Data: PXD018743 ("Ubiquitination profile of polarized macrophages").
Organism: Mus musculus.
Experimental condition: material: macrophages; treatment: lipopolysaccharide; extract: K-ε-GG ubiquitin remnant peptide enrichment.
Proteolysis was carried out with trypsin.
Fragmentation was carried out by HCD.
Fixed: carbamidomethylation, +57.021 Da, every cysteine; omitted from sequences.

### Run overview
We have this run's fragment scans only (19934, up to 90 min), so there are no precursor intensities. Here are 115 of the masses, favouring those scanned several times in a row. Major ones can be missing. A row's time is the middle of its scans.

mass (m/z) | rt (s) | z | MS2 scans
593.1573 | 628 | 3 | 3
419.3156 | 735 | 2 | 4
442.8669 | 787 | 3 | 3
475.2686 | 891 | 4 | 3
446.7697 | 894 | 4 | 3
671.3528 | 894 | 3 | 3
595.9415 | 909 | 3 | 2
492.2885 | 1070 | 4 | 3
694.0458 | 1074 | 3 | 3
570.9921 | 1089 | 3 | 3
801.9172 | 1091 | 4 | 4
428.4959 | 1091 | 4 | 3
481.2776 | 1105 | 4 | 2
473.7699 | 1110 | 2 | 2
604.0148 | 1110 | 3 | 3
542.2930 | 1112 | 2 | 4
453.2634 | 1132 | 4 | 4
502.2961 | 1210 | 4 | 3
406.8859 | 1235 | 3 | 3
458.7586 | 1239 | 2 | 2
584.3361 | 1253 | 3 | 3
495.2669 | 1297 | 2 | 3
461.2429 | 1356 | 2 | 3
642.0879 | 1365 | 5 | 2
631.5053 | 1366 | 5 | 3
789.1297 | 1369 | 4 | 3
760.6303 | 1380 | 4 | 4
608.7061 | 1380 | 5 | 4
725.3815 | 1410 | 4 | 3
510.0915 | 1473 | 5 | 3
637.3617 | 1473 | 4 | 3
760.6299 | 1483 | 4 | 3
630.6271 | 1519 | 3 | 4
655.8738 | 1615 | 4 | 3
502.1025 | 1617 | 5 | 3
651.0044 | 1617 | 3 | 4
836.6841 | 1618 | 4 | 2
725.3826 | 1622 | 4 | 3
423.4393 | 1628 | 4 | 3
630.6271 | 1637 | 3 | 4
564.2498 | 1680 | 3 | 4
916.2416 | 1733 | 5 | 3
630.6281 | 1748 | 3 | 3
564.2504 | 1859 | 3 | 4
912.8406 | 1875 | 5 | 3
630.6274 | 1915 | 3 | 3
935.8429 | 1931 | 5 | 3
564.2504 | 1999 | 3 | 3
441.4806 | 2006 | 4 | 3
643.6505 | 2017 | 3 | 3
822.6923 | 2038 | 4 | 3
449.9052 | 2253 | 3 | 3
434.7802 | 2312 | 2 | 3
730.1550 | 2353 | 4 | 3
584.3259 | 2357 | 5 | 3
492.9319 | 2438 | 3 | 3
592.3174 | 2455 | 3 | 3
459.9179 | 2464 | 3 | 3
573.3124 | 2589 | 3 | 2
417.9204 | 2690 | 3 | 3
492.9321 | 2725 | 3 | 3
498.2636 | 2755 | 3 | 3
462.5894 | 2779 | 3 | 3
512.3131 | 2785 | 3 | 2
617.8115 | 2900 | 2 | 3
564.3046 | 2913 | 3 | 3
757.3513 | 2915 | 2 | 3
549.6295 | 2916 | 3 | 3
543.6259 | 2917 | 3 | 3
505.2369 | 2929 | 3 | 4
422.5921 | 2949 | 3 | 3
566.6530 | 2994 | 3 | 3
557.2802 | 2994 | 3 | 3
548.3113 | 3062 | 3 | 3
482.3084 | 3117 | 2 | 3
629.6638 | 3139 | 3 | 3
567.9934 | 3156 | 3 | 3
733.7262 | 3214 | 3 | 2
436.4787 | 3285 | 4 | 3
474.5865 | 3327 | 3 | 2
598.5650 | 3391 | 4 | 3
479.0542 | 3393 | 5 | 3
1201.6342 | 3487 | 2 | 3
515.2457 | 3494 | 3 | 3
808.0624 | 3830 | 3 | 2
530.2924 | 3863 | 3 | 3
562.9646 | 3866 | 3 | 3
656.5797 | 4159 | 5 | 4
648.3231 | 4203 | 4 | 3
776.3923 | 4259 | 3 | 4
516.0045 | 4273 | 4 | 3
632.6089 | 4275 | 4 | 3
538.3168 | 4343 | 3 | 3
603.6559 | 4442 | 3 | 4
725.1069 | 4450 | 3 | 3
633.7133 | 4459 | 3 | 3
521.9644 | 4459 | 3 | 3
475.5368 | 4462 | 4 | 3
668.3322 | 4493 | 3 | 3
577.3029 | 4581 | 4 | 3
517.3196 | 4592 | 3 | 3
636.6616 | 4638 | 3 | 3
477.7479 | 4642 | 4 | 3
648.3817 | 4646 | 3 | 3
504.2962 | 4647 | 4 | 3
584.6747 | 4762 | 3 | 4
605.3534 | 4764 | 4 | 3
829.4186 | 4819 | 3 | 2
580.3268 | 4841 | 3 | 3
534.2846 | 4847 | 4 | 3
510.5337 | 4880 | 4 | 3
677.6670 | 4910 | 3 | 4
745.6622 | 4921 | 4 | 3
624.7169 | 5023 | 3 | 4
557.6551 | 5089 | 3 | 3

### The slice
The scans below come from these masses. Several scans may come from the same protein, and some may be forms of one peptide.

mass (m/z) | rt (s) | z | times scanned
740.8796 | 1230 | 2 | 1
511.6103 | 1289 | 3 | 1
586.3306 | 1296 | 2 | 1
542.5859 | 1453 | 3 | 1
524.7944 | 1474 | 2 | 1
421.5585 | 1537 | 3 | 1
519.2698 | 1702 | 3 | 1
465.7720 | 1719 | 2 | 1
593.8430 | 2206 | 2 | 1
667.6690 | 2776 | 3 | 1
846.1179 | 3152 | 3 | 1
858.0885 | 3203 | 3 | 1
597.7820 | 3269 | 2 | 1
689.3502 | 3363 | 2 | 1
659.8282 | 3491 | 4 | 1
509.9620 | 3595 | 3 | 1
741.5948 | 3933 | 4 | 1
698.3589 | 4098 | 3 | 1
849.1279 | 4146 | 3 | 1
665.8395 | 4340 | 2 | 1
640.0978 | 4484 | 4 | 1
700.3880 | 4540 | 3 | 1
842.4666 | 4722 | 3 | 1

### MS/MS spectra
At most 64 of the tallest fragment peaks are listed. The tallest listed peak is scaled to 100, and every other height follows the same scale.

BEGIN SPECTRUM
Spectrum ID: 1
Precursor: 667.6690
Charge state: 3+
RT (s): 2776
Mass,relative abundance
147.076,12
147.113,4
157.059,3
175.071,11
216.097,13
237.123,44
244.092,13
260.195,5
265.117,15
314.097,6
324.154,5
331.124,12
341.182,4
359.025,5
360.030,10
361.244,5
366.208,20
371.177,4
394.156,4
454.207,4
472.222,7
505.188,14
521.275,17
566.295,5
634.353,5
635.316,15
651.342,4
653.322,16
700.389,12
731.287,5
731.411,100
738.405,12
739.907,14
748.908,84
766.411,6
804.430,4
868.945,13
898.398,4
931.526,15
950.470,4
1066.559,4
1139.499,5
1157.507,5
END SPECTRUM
Peaks accounted for: y1+ 147.113, y2+ 260.195, y9+ 1066.559, y12++ 739.907, y13++ 804.430, y14++ 868.945, y15++ 950.470, b2+ 265.117, b3+ 394.156, b4-H2O+ 505.188, a2+ 237.123
Top candidate: TYEEGLK[+114.0429]HEANNLQLK
Match confidence: 90%

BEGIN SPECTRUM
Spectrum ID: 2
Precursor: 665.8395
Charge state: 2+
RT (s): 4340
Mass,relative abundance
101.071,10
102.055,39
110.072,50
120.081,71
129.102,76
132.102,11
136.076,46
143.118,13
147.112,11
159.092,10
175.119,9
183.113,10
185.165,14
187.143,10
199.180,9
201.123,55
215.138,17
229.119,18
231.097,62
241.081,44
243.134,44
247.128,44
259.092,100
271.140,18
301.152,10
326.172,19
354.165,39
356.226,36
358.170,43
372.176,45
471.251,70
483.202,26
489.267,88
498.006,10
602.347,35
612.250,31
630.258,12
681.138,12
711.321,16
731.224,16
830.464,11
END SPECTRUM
Peaks accounted for: y1+ 132.102, y2+ 247.128, y3+ 489.267, y4+ 602.347, y6+ 830.464, b2+ 259.092, b3+ 372.176, b5+ 630.258, y2-H2O+ 229.119, y3-H2O+ 471.251, b2-H2O+ 241.081, b3-H2O+ 354.165, b4-H2O+ 483.202, b5-H2O+ 612.250, b6-H2O+ 711.321, a1+ 102.055, a2+ 231.097, EL-CO internal 215.138, EL internal 243.134, IK[+114.0429] internal 356.226, K[+114.0429]D internal 358.170
Top candidate: EELEEVIK[+114.0429]DI
Match confidence: 99%

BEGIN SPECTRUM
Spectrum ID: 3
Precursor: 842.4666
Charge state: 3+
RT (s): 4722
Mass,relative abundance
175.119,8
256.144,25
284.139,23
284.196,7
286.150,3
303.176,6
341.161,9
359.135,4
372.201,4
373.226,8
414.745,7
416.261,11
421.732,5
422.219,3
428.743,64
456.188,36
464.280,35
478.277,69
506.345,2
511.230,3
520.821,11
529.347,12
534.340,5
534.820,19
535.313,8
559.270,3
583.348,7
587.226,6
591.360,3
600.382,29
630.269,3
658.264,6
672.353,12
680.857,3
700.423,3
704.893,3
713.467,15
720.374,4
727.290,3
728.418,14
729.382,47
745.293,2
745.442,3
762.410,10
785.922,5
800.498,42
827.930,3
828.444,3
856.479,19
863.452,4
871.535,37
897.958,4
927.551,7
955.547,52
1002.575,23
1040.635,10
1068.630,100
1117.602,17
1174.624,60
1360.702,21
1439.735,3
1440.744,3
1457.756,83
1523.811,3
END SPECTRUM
Peaks accounted for: y1+ 175.119, y2+ 303.176, y3+ 416.261, y4+ 529.347, y5+ 600.382, y6+ 713.467, y7+ 800.498, y8+ 871.535, y9+ 1002.575, y10+ 1117.602, y11+ 1174.624, y12+ 1360.702, y12++ 680.857, y13+ 1457.756, y13++ 729.382, y14++ 785.922, b3+ 284.196, b5+ 534.340, b6+ 591.360, b7+ 728.418, b8+ 856.479, b8++ 428.743, b9+ 955.547, b9++ 478.277, b10+ 1068.630, b10++ 534.820, b11++ 583.348, b13++ 704.893, b14+ 1523.811, b14++ 762.410, b15++ 827.930, b16++ 863.452, y2-NH3+ 286.150, y13-H2O+ 1439.735, y13-H2O++ 720.374, b17-H2O++ 897.958, a5+ 506.345, a7+ 700.423, a9+ 927.551, a10+ 1040.635, PW-CO internal 256.144, PW internal 284.139, PWG internal 341.161, WGD internal 359.135, PWGD internal 456.188, PWGDM internal 587.226, PWGDMA internal 658.264, y13-H2O+ iso1 1440.744
Top candidate: IGLIHGHQVIPWGDMASLALLQR
Match confidence: 99%

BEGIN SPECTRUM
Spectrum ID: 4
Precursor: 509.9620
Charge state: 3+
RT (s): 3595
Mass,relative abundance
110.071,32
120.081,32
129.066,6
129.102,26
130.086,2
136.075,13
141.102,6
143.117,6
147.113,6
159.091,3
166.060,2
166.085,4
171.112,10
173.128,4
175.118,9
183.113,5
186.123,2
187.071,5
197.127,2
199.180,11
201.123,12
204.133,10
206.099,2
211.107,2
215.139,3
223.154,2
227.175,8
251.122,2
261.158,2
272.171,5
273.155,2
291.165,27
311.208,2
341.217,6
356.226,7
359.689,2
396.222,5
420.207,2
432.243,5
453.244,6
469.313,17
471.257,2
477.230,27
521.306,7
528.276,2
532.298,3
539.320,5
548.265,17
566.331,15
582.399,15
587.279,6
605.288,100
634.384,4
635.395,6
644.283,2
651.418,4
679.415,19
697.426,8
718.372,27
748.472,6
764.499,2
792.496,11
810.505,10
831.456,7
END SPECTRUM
Peaks accounted for: y1+ 147.113, y2+ 204.133, y3+ 291.165, y4+ 420.207, y5+ 477.230, y6+ 548.265, y7+ 605.288, y8+ 718.372, y8++ 359.689, y9+ 831.456, b3+ 471.257, b5+ 697.426, b6+ 810.505, y1-H2O+ 129.102, y1-NH3+ 130.086, y2-H2O+ 186.123, y3-H2O+ 273.155, y7-H2O+ 587.279, b2-H2O+ 211.107, b3-H2O+ 453.244, b4-H2O+ 566.331, b5-H2O+ 679.415, b6-H2O+ 792.496, a2+ 201.123, GA internal 129.066, LG-CO internal 143.117, LG internal 171.112, GE internal 187.071, LL-CO internal 199.180, LL internal 227.175, K[+114.0429]L internal 356.226, K[+114.0429]LL internal 469.313, K[+114.0429]LLL internal 582.399
Top candidate: EVK[+114.0429]LLLLGAGESGK
Match confidence: 99%

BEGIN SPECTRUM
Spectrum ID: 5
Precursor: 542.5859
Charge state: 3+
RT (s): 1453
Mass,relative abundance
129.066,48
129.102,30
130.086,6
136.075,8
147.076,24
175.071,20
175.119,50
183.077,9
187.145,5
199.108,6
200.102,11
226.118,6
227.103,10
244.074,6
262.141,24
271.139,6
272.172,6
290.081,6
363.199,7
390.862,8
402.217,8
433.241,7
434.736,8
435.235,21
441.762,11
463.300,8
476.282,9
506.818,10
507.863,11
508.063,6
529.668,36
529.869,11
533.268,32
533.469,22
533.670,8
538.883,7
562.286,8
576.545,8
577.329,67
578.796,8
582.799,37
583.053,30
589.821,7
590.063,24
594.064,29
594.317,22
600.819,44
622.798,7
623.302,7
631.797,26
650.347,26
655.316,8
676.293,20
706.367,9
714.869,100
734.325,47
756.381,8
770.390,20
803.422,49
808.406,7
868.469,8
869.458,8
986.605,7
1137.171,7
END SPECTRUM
Peaks accounted for: y1+ 175.119, y3+ 363.199, y4+ 476.282, y5+ 577.329, y6+ 706.367, y7+ 803.422, y7++ 402.217, b6+ 676.293, a2+ 272.172
Top candidate: GK[+114.0429]SSSDM[+15.9949]PETITSR
Match confidence: 99%

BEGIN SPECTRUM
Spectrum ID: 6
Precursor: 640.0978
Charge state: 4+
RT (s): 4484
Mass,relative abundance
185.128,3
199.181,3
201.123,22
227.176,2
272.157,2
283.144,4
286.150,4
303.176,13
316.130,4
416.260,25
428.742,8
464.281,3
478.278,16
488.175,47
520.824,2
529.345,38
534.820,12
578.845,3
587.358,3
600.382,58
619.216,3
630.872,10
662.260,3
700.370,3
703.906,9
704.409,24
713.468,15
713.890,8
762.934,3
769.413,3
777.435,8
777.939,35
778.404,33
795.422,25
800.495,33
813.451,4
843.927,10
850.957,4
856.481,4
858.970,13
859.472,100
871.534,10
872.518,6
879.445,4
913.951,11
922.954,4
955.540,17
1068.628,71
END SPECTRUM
Relative to scan 3, this peptide measures about 31.98 Da heavier. Recurring here: scan 3's b10++, y2+, y3+, y4+, y5+, y6+, y7+ and y8+. Moved by the same mass, divided by the ion's charge: that scan's b14++ to 778.404, b15++ to 843.927, b16++ to 879.445.
Peaks accounted for: y2+ 303.176, y3+ 416.260, y4+ 529.345, y5+ 600.382, y6+ 713.468, y7+ 800.495, y8+ 871.534, b8+ 856.481, b8++ 428.742, b9+ 955.540, b9++ 478.278, b10+ 1068.628, b10++ 534.820, b14++ 778.404, b15++ 843.927, b16++ 879.445, b17++ 922.954, y2-NH3+ 286.150, b17-H2O++ 913.951, LA internal 185.128, LI-CO internal 199.181, SL internal 201.123, LI internal 227.176, PW[+31.9898] internal 316.130, PW[+31.9898]GD internal 488.175, PW[+31.9898]GDM internal 619.216
Top candidate: IGLIHGHQVIPW[+31.9898]GDMASLALLQR
Match confidence: 85%

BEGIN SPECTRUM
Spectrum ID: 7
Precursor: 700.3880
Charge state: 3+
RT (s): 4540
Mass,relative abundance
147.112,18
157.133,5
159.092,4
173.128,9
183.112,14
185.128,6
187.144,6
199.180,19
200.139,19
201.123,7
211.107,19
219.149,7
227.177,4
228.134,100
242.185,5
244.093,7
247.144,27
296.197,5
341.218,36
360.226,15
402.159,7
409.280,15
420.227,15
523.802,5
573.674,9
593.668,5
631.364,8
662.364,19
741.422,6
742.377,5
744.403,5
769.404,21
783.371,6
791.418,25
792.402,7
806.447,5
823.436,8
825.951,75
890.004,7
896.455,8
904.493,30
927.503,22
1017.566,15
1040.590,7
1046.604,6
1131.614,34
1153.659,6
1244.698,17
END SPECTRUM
Peaks accounted for: y1+ 147.112, y3+ 420.227, y4+ 662.364, y5+ 791.418, y6+ 904.493, y7+ 1017.566, y8+ 1131.614, y9+ 1244.698, y11++ 744.403, y13++ 823.436, b2+ 228.134, b3+ 341.218, y2-H2O+ 242.185, y15-H2O++ 927.503, b2-NH3+ 211.107, a2+ 200.139, IA-CO internal 157.133, IA internal 185.128, LI-CO internal 199.180, LI internal 227.177, DQ internal 244.093, ASDQ internal 402.159
Top candidate: LNLIASDQLNLLEK[+114.0429]CLK
Match confidence: 99%

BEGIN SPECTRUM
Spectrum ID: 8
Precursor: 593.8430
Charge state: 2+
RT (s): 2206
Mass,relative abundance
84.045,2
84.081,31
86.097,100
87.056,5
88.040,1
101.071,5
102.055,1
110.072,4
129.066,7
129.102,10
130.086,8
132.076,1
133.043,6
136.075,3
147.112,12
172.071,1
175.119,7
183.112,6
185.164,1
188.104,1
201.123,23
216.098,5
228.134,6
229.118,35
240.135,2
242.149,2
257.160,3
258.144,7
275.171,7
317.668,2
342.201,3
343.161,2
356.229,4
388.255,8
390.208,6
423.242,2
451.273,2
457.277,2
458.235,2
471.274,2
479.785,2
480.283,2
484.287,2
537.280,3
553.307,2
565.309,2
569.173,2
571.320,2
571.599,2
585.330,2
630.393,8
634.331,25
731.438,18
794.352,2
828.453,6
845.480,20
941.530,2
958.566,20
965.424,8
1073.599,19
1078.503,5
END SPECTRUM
Peaks accounted for: y1+ 147.112, y2+ 275.171, y3+ 388.255, y4+ 630.393, y5+ 731.438, y6+ 845.480, y6++ 423.242, y7+ 958.566, y7++ 479.785, y8+ 1073.599, b2+ 229.118, b3+ 342.201, y1-H2O+ 129.102, y1-NH3+ 130.086, y2-H2O+ 257.160, y2-NH3+ 258.144, y6-NH3+ 828.453, y7-NH3+ 941.530, y7-NH3++ 471.274, a2+ 201.123, precursor-NH3++ 585.330, NT-CO internal 188.104, NT internal 216.098, LN internal 228.134, IQ internal 242.149, DLN internal 343.161, K[+114.0429]I internal 356.229, TK[+114.0429]I internal 457.277, NTK[+114.0429] internal 458.235, K[+114.0429]IQ internal 484.287, LNTK[+114.0429] internal 571.320, imm Q-NH3 84.045, imm K-NH3 84.081, imm L/I 86.097, imm N 87.056, imm D 88.040, imm Q 101.071, y7++ iso1 480.283
Top candidate: IDLNTK[+114.0429]IQK
Match confidence: 99%

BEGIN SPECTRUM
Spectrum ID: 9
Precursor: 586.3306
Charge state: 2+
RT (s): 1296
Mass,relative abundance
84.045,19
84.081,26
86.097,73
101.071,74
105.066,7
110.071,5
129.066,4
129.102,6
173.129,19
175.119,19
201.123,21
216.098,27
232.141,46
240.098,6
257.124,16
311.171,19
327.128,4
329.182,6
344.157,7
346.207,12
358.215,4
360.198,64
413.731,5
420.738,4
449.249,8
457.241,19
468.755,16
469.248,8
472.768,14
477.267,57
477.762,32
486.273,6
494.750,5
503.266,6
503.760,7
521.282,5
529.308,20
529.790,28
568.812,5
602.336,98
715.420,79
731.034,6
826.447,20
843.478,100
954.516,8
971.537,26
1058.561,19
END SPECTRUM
Peaks accounted for: y1+ 175.119, y2+ 232.141, y3+ 360.198, y4+ 602.336, y5+ 715.420, y5++ 358.215, y6+ 843.478, y7+ 971.537, y7++ 486.273, y8+ 1058.561, y8++ 529.790, b2+ 201.123, b3+ 329.182, b4+ 457.241, y6-NH3+ 826.447, y6-NH3++ 413.731, y7-NH3+ 954.516, y7-NH3++ 477.762, b3-H2O+ 311.171, a2+ 173.129, SQ internal 216.098, QQ internal 257.124, SQQ internal 344.157, imm Q-NH3 84.045, imm L/I 86.097, imm Q 101.071
Top candidate: LSQQLK[+114.0429]QGR
Match confidence: 99%

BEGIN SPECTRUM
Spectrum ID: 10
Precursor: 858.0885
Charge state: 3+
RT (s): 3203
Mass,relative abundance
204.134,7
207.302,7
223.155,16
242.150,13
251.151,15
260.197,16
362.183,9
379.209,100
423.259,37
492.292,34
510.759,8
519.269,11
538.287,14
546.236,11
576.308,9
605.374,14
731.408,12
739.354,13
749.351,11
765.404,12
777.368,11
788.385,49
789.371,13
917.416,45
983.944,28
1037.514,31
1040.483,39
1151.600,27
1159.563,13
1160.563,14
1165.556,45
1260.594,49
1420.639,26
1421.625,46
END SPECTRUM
Peaks accounted for: y2+ 260.197, y3+ 423.259, y4+ 538.287, y6+ 788.385, y7+ 917.416, y8+ 1159.563, y9+ 1260.594, y10+ 1420.639, b2+ 242.150, b3+ 379.209, b4+ 492.292, b5+ 605.374, b6+ 765.404, b9+ 1037.514, b9++ 519.269, b3-NH3+ 362.183, b9-NH3++ 510.759, HI-CO internal 223.155, HI internal 251.151, y8+ iso1 1160.563
Top candidate: IQHILCTGNLCTK[+114.0429]ESYDYLK picked at isotope +2
Match confidence: 99%

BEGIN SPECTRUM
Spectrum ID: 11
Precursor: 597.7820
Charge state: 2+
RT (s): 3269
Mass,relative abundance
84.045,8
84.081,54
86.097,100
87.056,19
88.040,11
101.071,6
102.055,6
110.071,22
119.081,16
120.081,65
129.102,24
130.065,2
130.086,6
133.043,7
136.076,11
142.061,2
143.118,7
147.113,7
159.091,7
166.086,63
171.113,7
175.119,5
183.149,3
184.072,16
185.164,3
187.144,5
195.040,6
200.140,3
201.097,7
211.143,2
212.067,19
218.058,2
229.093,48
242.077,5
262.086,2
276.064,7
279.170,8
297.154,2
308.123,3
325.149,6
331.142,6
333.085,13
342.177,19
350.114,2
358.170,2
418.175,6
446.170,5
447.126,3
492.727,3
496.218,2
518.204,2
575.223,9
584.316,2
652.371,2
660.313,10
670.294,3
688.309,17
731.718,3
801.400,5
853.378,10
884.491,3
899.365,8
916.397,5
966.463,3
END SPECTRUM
Peaks accounted for: y1+ 166.086, y2+ 279.170, y4+ 496.218, y6+ 853.378, y7+ 966.463, b2+ 229.093, b3+ 342.177, b4+ 584.316, b7+ 916.397, b2-NH3+ 212.067, b3-NH3+ 325.149, b7-NH3+ 899.365, a1+ 87.056, a2+ 201.097, GL-CO internal 143.118, GL internal 171.113, CG internal 218.058, DC internal 276.064, CGL internal 331.142, DCG internal 333.085, K[+114.0429]D internal 358.170, DCGL internal 446.170, K[+114.0429]DC internal 518.204, K[+114.0429]DCG internal 575.223, imm L/I 86.097, imm D 88.040, imm F 120.081, imm C(cam) 133.043
Top candidate: NNLK[+114.0429]DCGLF
Match confidence: 99%

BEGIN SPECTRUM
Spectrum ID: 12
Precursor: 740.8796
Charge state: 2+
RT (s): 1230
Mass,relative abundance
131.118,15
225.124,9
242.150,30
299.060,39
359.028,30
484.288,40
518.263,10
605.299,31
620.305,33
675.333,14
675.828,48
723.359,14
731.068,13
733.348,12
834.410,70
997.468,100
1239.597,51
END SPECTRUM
Peaks accounted for: y5+ 518.263, y6+ 605.299, y7+ 733.348, y8+ 834.410, y9+ 997.468, y10+ 1239.597, y10++ 620.305, b2+ 242.150, b3+ 484.288, y11-H2O++ 675.333, y11-NH3++ 675.828, b2-NH3+ 225.124
Top candidate: IQK[+114.0429]YTQSSQGAR
Match confidence: 99%

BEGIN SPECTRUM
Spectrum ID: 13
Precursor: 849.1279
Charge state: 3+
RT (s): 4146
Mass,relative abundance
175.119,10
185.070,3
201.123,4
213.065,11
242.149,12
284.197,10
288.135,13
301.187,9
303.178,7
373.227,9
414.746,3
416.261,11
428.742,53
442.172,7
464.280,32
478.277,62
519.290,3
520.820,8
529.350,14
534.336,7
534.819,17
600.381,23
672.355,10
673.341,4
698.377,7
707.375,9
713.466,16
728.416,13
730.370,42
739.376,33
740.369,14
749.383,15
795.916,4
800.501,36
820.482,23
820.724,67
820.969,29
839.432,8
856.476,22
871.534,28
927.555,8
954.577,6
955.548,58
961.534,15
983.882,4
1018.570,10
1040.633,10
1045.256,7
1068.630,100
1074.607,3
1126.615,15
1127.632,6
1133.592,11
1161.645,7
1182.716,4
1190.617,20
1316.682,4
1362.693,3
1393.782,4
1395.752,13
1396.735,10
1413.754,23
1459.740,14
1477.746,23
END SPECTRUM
Relative to scan 3, the neutral mass is about 19.98 Da heavier. The peaks in common include scan 3's y1+, y2+, y3+, y4+, y5+, y6+, y7+ and y8+. Moved by the same mass, divided by the ion's charge: scan 3's y13+ to 1477.746, y13++ to 739.376, y14++ to 795.916.
Peaks accounted for: y1+ 175.119, y2+ 303.178, y3+ 416.261, y4+ 529.350, y5+ 600.381, y6+ 713.466, y7+ 800.501, y8+ 871.534, y9+ 1018.570, y10+ 1133.592, y11+ 1190.617, y13+ 1477.746, y13++ 739.376, y14++ 795.916, b3+ 284.197, b5+ 534.336, b7+ 728.416, b8+ 856.476, b8++ 428.742, b9+ 955.548, b9++ 478.277, b10+ 1068.630, b10++ 534.819, y9-CH4SO+ 954.577, y11-CH4SO+ 1126.615, y12-H2O+ 1362.693, y13-CH4SO+ 1413.754, y13-H2O+ 1459.740, y13-CH4SO++ 707.375, y13-H2O++ 730.370, b13-NH3+ 1395.752, b13-NH3++ 698.377, a9+ 927.555, a10+ 1040.633, SL internal 201.123, LQ internal 242.149, PW[+3.9949] internal 288.135
Top candidate: IGLIHGHQVIPW[+3.9949]GDM[+15.9949]ASLALLQR
Match confidence: 90%

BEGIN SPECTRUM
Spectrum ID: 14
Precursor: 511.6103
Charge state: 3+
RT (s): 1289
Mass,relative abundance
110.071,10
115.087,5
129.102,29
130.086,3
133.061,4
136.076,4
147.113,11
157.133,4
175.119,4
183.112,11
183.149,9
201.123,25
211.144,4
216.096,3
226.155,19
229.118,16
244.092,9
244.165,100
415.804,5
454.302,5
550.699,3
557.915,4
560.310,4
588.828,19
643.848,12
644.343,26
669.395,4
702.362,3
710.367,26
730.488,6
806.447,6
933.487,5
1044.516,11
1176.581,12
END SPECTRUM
Peaks accounted for: y1+ 147.113, y2+ 244.165, y4+ 454.302, y6+ 669.395, y7+ 806.447, y9++ 560.310, y10++ 588.828, y12++ 710.367, b2+ 229.118, b10+ 1176.581, y1-H2O+ 129.102, y1-NH3+ 130.086, y2-H2O+ 226.155, y11-H2O++ 643.848, y11-NH3++ 644.343, a2+ 201.123, PI-CO internal 183.149, PI internal 211.144, SQ internal 216.096, DQ internal 244.092, imm H 110.071
Top candidate: LDQGAK[+114.0429]HSQPIPK
Match confidence: 99%

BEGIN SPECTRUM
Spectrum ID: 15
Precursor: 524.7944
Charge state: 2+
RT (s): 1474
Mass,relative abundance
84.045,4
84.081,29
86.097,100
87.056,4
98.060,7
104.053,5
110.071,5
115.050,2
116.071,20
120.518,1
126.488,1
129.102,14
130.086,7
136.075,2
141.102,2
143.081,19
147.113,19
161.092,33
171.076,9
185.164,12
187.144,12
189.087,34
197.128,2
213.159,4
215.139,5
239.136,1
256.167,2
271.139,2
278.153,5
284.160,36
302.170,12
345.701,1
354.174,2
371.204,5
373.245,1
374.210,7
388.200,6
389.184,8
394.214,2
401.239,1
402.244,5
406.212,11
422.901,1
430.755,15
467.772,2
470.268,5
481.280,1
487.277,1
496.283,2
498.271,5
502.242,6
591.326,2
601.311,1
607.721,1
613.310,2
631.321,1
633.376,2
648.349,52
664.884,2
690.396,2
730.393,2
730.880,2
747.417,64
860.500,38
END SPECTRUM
Peaks accounted for: y1+ 147.113, y2+ 278.153, y3+ 406.212, y4+ 648.349, y5+ 747.417, y5++ 374.210, y6+ 860.500, y6++ 430.755, y7++ 481.280, b2+ 189.087, b3+ 302.170, b4+ 401.239, y1-H2O+ 129.102, y1-NH3+ 130.086, y3-H2O+ 388.200, y3-NH3+ 389.184, y4-NH3+ 631.321, y5-NH3+ 730.393, b2-H2O+ 171.076, b3-H2O+ 284.160, a2+ 161.092, a4+ 373.245, IV-CO internal 185.164, TI-CO internal 187.144, TI-H2O internal 197.128, IV internal 213.159, TI internal 215.139, K[+114.0429]Q internal 371.204, VK[+114.0429]Q internal 470.268, K[+114.0429]QM internal 502.242, VK[+114.0429]QM internal 601.311, imm Q-NH3 84.045, imm K-NH3 84.081, imm L/I 86.097, imm M 104.053
Top candidate: STIVK[+114.0429]QMK
Match confidence: 99%

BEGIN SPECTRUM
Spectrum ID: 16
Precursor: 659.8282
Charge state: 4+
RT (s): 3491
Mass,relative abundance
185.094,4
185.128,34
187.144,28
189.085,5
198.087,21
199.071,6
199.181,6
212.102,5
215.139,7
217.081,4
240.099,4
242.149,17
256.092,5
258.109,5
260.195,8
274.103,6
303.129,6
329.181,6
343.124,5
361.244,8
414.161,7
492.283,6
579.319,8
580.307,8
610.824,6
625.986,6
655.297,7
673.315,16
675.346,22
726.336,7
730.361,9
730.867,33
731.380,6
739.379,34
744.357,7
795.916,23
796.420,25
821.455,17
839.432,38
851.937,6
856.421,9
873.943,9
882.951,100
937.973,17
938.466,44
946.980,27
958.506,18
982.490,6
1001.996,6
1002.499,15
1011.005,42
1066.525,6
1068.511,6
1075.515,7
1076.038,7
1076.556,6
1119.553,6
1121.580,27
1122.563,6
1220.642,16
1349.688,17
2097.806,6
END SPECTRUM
Peaks accounted for: y2+ 260.195, y3+ 361.244, y4+ 492.283, y5+ 579.319, y6+ 821.455, y7+ 958.506, y8+ 1121.580, y9+ 1220.642, y9++ 610.824, y10+ 1349.688, y10++ 675.346, y11++ 739.379, y12++ 795.916, y13++ 839.432, y14++ 882.951, y15++ 946.980, y16++ 982.490, y17++ 1011.005, y18++ 1075.515, b2+ 185.128, b3+ 242.149, b4+ 329.181, b8+ 673.315, b9+ 744.357, y11-H2O++ 730.361, y11-NH3++ 730.867, y14-H2O++ 873.943, y15-H2O++ 937.973, y15-NH3++ 938.466, y17-H2O++ 1001.996, y17-NH3++ 1002.499, y18-H2O++ 1066.525, b8-H2O+ 655.297, b9-H2O+ 726.336, TL-CO internal 187.144, SE-CO internal 189.085, SE-H2O internal 199.071, TL internal 215.139, SE internal 217.081, QE-H2O internal 240.099, SEG-H2O internal 256.092, QE internal 258.109, SEG internal 274.103, QSS internal 303.129, y12++ iso1 796.420
Top candidate: AIGSASEGAQSSLQEVYHK[+114.0429]SMTLK
Match confidence: 99%

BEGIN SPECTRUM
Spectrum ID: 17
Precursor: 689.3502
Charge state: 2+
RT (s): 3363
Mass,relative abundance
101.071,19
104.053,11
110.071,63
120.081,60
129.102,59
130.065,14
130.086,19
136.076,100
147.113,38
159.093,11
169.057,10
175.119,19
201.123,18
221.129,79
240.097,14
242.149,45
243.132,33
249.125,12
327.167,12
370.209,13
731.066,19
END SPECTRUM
Peaks accounted for: no ion series assigned
Top candidate: unassigned

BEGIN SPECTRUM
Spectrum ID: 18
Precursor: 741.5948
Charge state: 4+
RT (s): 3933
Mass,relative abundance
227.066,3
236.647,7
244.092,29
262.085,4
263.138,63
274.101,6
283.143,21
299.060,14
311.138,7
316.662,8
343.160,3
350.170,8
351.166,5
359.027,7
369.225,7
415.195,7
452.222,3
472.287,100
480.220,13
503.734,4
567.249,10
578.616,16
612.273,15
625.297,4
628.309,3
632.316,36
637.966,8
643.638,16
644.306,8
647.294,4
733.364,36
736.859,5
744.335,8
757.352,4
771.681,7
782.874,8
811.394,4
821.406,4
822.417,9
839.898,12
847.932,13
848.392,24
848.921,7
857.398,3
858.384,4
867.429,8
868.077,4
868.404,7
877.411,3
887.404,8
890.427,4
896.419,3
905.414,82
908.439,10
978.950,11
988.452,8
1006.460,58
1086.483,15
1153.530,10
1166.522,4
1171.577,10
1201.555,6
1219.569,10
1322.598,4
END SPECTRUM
Peaks accounted for: y4+ 472.287, y4++ 236.647, y5+ 632.316, y5++ 316.662, y6+ 733.364, y7+ 848.392, y8+ 905.414, y9+ 1006.460, y9++ 503.734, y10+ 1153.530, b2+ 244.092, b3+ 343.160, b4+ 480.220, b5+ 567.249, b10+ 1086.483, b11++ 612.273, b12+ 1322.598, b13++ 782.874, b14++ 839.898, b16++ 978.950, y8-H2O+ 887.404, y9-H2O+ 988.452, b2-NH3+ 227.066, b15-H2O++ 896.419, a4+ 452.222, TC internal 262.085, TGD internal 274.101
Top candidate: DQVHSGFSLDHVK[+114.0429]NMFTGDTCPSLR picked at isotope +1
Match confidence: 99%

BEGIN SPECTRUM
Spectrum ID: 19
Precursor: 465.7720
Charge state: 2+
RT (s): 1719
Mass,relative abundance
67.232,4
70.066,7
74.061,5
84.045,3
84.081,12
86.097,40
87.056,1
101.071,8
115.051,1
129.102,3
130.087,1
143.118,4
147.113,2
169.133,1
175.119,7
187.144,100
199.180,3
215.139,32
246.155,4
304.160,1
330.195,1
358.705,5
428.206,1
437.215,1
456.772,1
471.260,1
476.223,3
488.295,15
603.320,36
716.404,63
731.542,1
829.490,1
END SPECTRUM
Peaks accounted for: y1+ 175.119, y2+ 246.155, y3+ 488.295, y4+ 603.320, y5+ 716.404, y5++ 358.705, y6+ 829.490, b2+ 215.139, a1+ 74.061, a2+ 187.144, imm L/I 86.097
Top candidate: TLIDK[+114.0429]AR
Match confidence: 99%

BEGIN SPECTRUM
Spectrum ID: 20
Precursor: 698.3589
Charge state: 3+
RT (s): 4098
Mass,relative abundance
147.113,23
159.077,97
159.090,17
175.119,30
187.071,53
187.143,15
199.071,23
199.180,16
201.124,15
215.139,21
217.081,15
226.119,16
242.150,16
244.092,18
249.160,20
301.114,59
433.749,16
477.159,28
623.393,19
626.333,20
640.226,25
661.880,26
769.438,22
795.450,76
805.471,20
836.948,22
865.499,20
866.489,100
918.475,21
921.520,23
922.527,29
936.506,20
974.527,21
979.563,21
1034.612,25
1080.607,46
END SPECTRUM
Peaks accounted for: y1+ 175.119, y5+ 623.393, y7+ 795.450, y8+ 866.489, y8++ 433.749, y9+ 979.563, y10+ 1080.607, y11++ 661.880, y15+++ 626.333, b2+ 217.081, b2-H2O+ 199.071, b4-H2O+ 477.159, b5-H2O+ 640.226, TL-CO internal 187.143, TL internal 215.139, LAG internal 242.150, AGD internal 244.092
Top candidate: ESYDYLK[+114.0429]TLAGDVHIVR
Match confidence: 99%

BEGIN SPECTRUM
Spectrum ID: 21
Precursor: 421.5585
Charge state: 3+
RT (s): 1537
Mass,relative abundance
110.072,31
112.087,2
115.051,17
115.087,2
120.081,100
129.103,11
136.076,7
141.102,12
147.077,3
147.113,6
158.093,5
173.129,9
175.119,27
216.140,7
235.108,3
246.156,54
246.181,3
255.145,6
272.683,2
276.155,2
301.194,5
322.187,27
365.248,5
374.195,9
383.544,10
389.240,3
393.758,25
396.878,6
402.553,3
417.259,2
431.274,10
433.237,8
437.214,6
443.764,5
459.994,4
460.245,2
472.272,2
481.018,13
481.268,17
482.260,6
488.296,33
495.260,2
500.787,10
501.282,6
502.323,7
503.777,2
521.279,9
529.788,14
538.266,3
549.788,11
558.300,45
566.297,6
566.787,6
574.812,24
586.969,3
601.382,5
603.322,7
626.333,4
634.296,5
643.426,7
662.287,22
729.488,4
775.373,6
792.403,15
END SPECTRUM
Peaks accounted for: y1+ 175.119, y2+ 246.156, y3+ 488.296, y4+ 601.382, y4++ 301.194, y7++ 500.787, y8++ 558.300, b5+ 662.287, b6+ 775.373, y1-NH3+ 158.093, y8-NH3++ 549.788, a2+ 235.108, a5+ 634.296, imm R-NH3 112.087, imm F 120.081
Top candidate: FDRENLK[+114.0429]AR
Match confidence: 99%

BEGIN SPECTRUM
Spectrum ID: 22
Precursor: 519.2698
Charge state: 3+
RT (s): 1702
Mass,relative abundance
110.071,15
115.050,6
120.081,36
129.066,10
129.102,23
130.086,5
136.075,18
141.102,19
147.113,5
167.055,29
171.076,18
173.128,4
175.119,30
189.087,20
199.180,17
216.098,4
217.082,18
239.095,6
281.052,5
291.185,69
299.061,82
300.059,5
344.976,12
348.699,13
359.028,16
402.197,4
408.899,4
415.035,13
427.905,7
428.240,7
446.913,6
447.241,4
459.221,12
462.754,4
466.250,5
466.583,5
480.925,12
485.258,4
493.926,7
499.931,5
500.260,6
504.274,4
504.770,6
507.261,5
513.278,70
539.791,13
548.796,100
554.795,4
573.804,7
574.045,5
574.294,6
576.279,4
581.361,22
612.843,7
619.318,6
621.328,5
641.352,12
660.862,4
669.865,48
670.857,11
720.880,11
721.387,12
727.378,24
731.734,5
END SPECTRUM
Peaks accounted for: y1+ 175.119, y4+ 581.361, y4++ 291.185, y5++ 348.699, y7++ 462.754, y8++ 513.278, y9++ 548.796, y10++ 669.865, y10+++ 446.913, y11++ 727.378, y11+++ 485.258, b2+ 217.082, b3+ 459.221, y8-H2O++ 504.274, y8-NH3++ 504.770, y9-H2O++ 539.791, y10-H2O++ 660.862, a2+ 189.087, imm H 110.071
Top candidate: TDK[+114.0429]ATVEDHLRR picked at isotope +1
Match confidence: 99%

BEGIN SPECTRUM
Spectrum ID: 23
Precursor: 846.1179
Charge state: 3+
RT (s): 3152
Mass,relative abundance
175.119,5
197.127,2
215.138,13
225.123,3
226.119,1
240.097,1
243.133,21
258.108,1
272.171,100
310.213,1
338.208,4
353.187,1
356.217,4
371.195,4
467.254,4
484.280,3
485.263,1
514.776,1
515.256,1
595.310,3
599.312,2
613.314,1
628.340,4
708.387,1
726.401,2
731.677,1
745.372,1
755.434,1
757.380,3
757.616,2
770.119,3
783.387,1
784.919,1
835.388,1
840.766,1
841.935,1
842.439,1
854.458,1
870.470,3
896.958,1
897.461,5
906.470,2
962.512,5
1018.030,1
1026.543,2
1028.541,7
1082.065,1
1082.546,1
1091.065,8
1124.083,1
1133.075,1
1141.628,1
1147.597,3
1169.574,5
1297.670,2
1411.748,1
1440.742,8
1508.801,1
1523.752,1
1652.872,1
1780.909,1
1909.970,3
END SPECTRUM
Peaks accounted for: y1+ 175.119, y2+ 272.171, y4+ 515.256, y5+ 628.340, y6+ 870.470, y8+ 1028.541, y8++ 514.776, y9+ 1141.628, y12+ 1440.742, y13++ 784.919, y14++ 841.935, y16++ 962.512, y17++ 1026.543, y18++ 1091.065, y19++ 1147.597, b2+ 243.133, b3+ 356.217, b4+ 485.263, b5+ 613.314, b6+ 726.401, b7+ 854.458, b13+ 1508.801, b19++ 1133.075, y15-H2O++ 896.958, y15-NH3++ 897.461, y17-NH3++ 1018.030, y18-H2O++ 1082.065, y18-NH3++ 1082.546, b2-H2O+ 225.123, b3-H2O+ 338.208, b4-H2O+ 467.254, b5-H2O+ 595.310, b6-H2O+ 708.387, b19-H2O++ 1124.083, a2+ 215.138, EQ-H2O internal 240.097, EQ internal 258.108, K[+114.0429]LQD internal 599.312, y14++ iso1 842.439
Top candidate: ELIEQLQNKPSDLGTK[+114.0429]LQDPR
Match confidence: 99%

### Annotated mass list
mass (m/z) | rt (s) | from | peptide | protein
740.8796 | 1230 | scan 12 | IQK[+114.0429]YTQSSQGAR | Cflar
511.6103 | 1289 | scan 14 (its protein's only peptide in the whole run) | LDQGAK[+114.0429]HSQPIPK | Pir (rests on one peptide)
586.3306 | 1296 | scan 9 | LSQQLK[+114.0429]QGR | Cflar
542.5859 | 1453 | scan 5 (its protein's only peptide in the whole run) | GK[+114.0429]SSSDM[+15.9949]PETITSR | Hm13 (rests on one peptide)
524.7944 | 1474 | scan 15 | STIVK[+114.0429]QMK | Gnai2 (or a close relative)
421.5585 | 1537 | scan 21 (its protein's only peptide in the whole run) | FDRENLK[+114.0429]AR | Dclre1c (rests on one peptide)
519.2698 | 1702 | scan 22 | TDK[+114.0429]ATVEDHLRR picked at isotope +1 | Cflar
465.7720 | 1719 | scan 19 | TLIDK[+114.0429]AR | Psma5
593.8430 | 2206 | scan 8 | IDLNTK[+114.0429]IQK | Cflar
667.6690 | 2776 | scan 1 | TYEEGLK[+114.0429]HEANNLQLK | Stip1
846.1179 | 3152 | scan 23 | ELIEQLQNKPSDLGTK[+114.0429]LQDPR | Stip1
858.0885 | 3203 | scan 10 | IQHILCTGNLCTK[+114.0429]ESYDYLK picked at isotope +2 | Vps29
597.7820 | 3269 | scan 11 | NNLK[+114.0429]DCGLF | Gnai2 (or a close relative)
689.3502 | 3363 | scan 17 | unassigned | -
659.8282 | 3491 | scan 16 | AIGSASEGAQSSLQEVYHK[+114.0429]SMTLK | Psma5
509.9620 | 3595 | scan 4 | EVK[+114.0429]LLLLGAGESGK | Gnai2 (or a close relative)
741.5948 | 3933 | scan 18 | DQVHSGFSLDHVK[+114.0429]NMFTGDTCPSLR picked at isotope +1 | Cflar
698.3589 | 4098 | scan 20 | ESYDYLK[+114.0429]TLAGDVHIVR | Vps29
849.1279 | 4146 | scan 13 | IGLIHGHQVIPW[+3.9949]GDM[+15.9949]ASLALLQR | Vps29
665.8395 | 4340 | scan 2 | EELEEVIK[+114.0429]DI | Psma5
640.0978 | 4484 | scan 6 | IGLIHGHQVIPW[+31.9898]GDMASLALLQR | Vps29
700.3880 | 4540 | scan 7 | LNLIASDQLNLLEK[+114.0429]CLK | Cflar
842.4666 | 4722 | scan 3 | IGLIHGHQVIPWGDMASLALLQR | Vps29

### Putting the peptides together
- Scans 1 and 23: 2 peptides of Stress-induced-phosphoprotein 1 (Stip1, Q60864). These scans cover residues 94-109 and 154-174 of its 543 residues.
- Scans 2, 16 and 19: 3 peptides of Proteasome subunit alpha type-5 (Psma5, Q9Z2U1). These scans cover residues 87-93, 169-192 and 232-241 of its 241 residues.
- Scans 3, 6, 10, 13 and 20: 3 peptides of Vacuolar protein sorting-associated protein 29 (Vps29, Q9QZ88). These scans cover residues 31-60 and 82-104 of its 182 residues.
- Scans 4, 11 and 15: 3 peptides of Guanine nucleotide-binding protein G(i) subunit alpha-2 (Gnai2, P08752). These scans cover residues 33-54 and 347-355 of its 355 residues. Each could also come from a close relative.
- Scans 7, 8, 9, 12, 18 and 22: 6 peptides of CASP8 and FADD-like apoptosis regulator (Cflar, O35732). These scans cover residues 79-90, 146-162, 167-184, 327-351 and 428-436 of its 481 residues.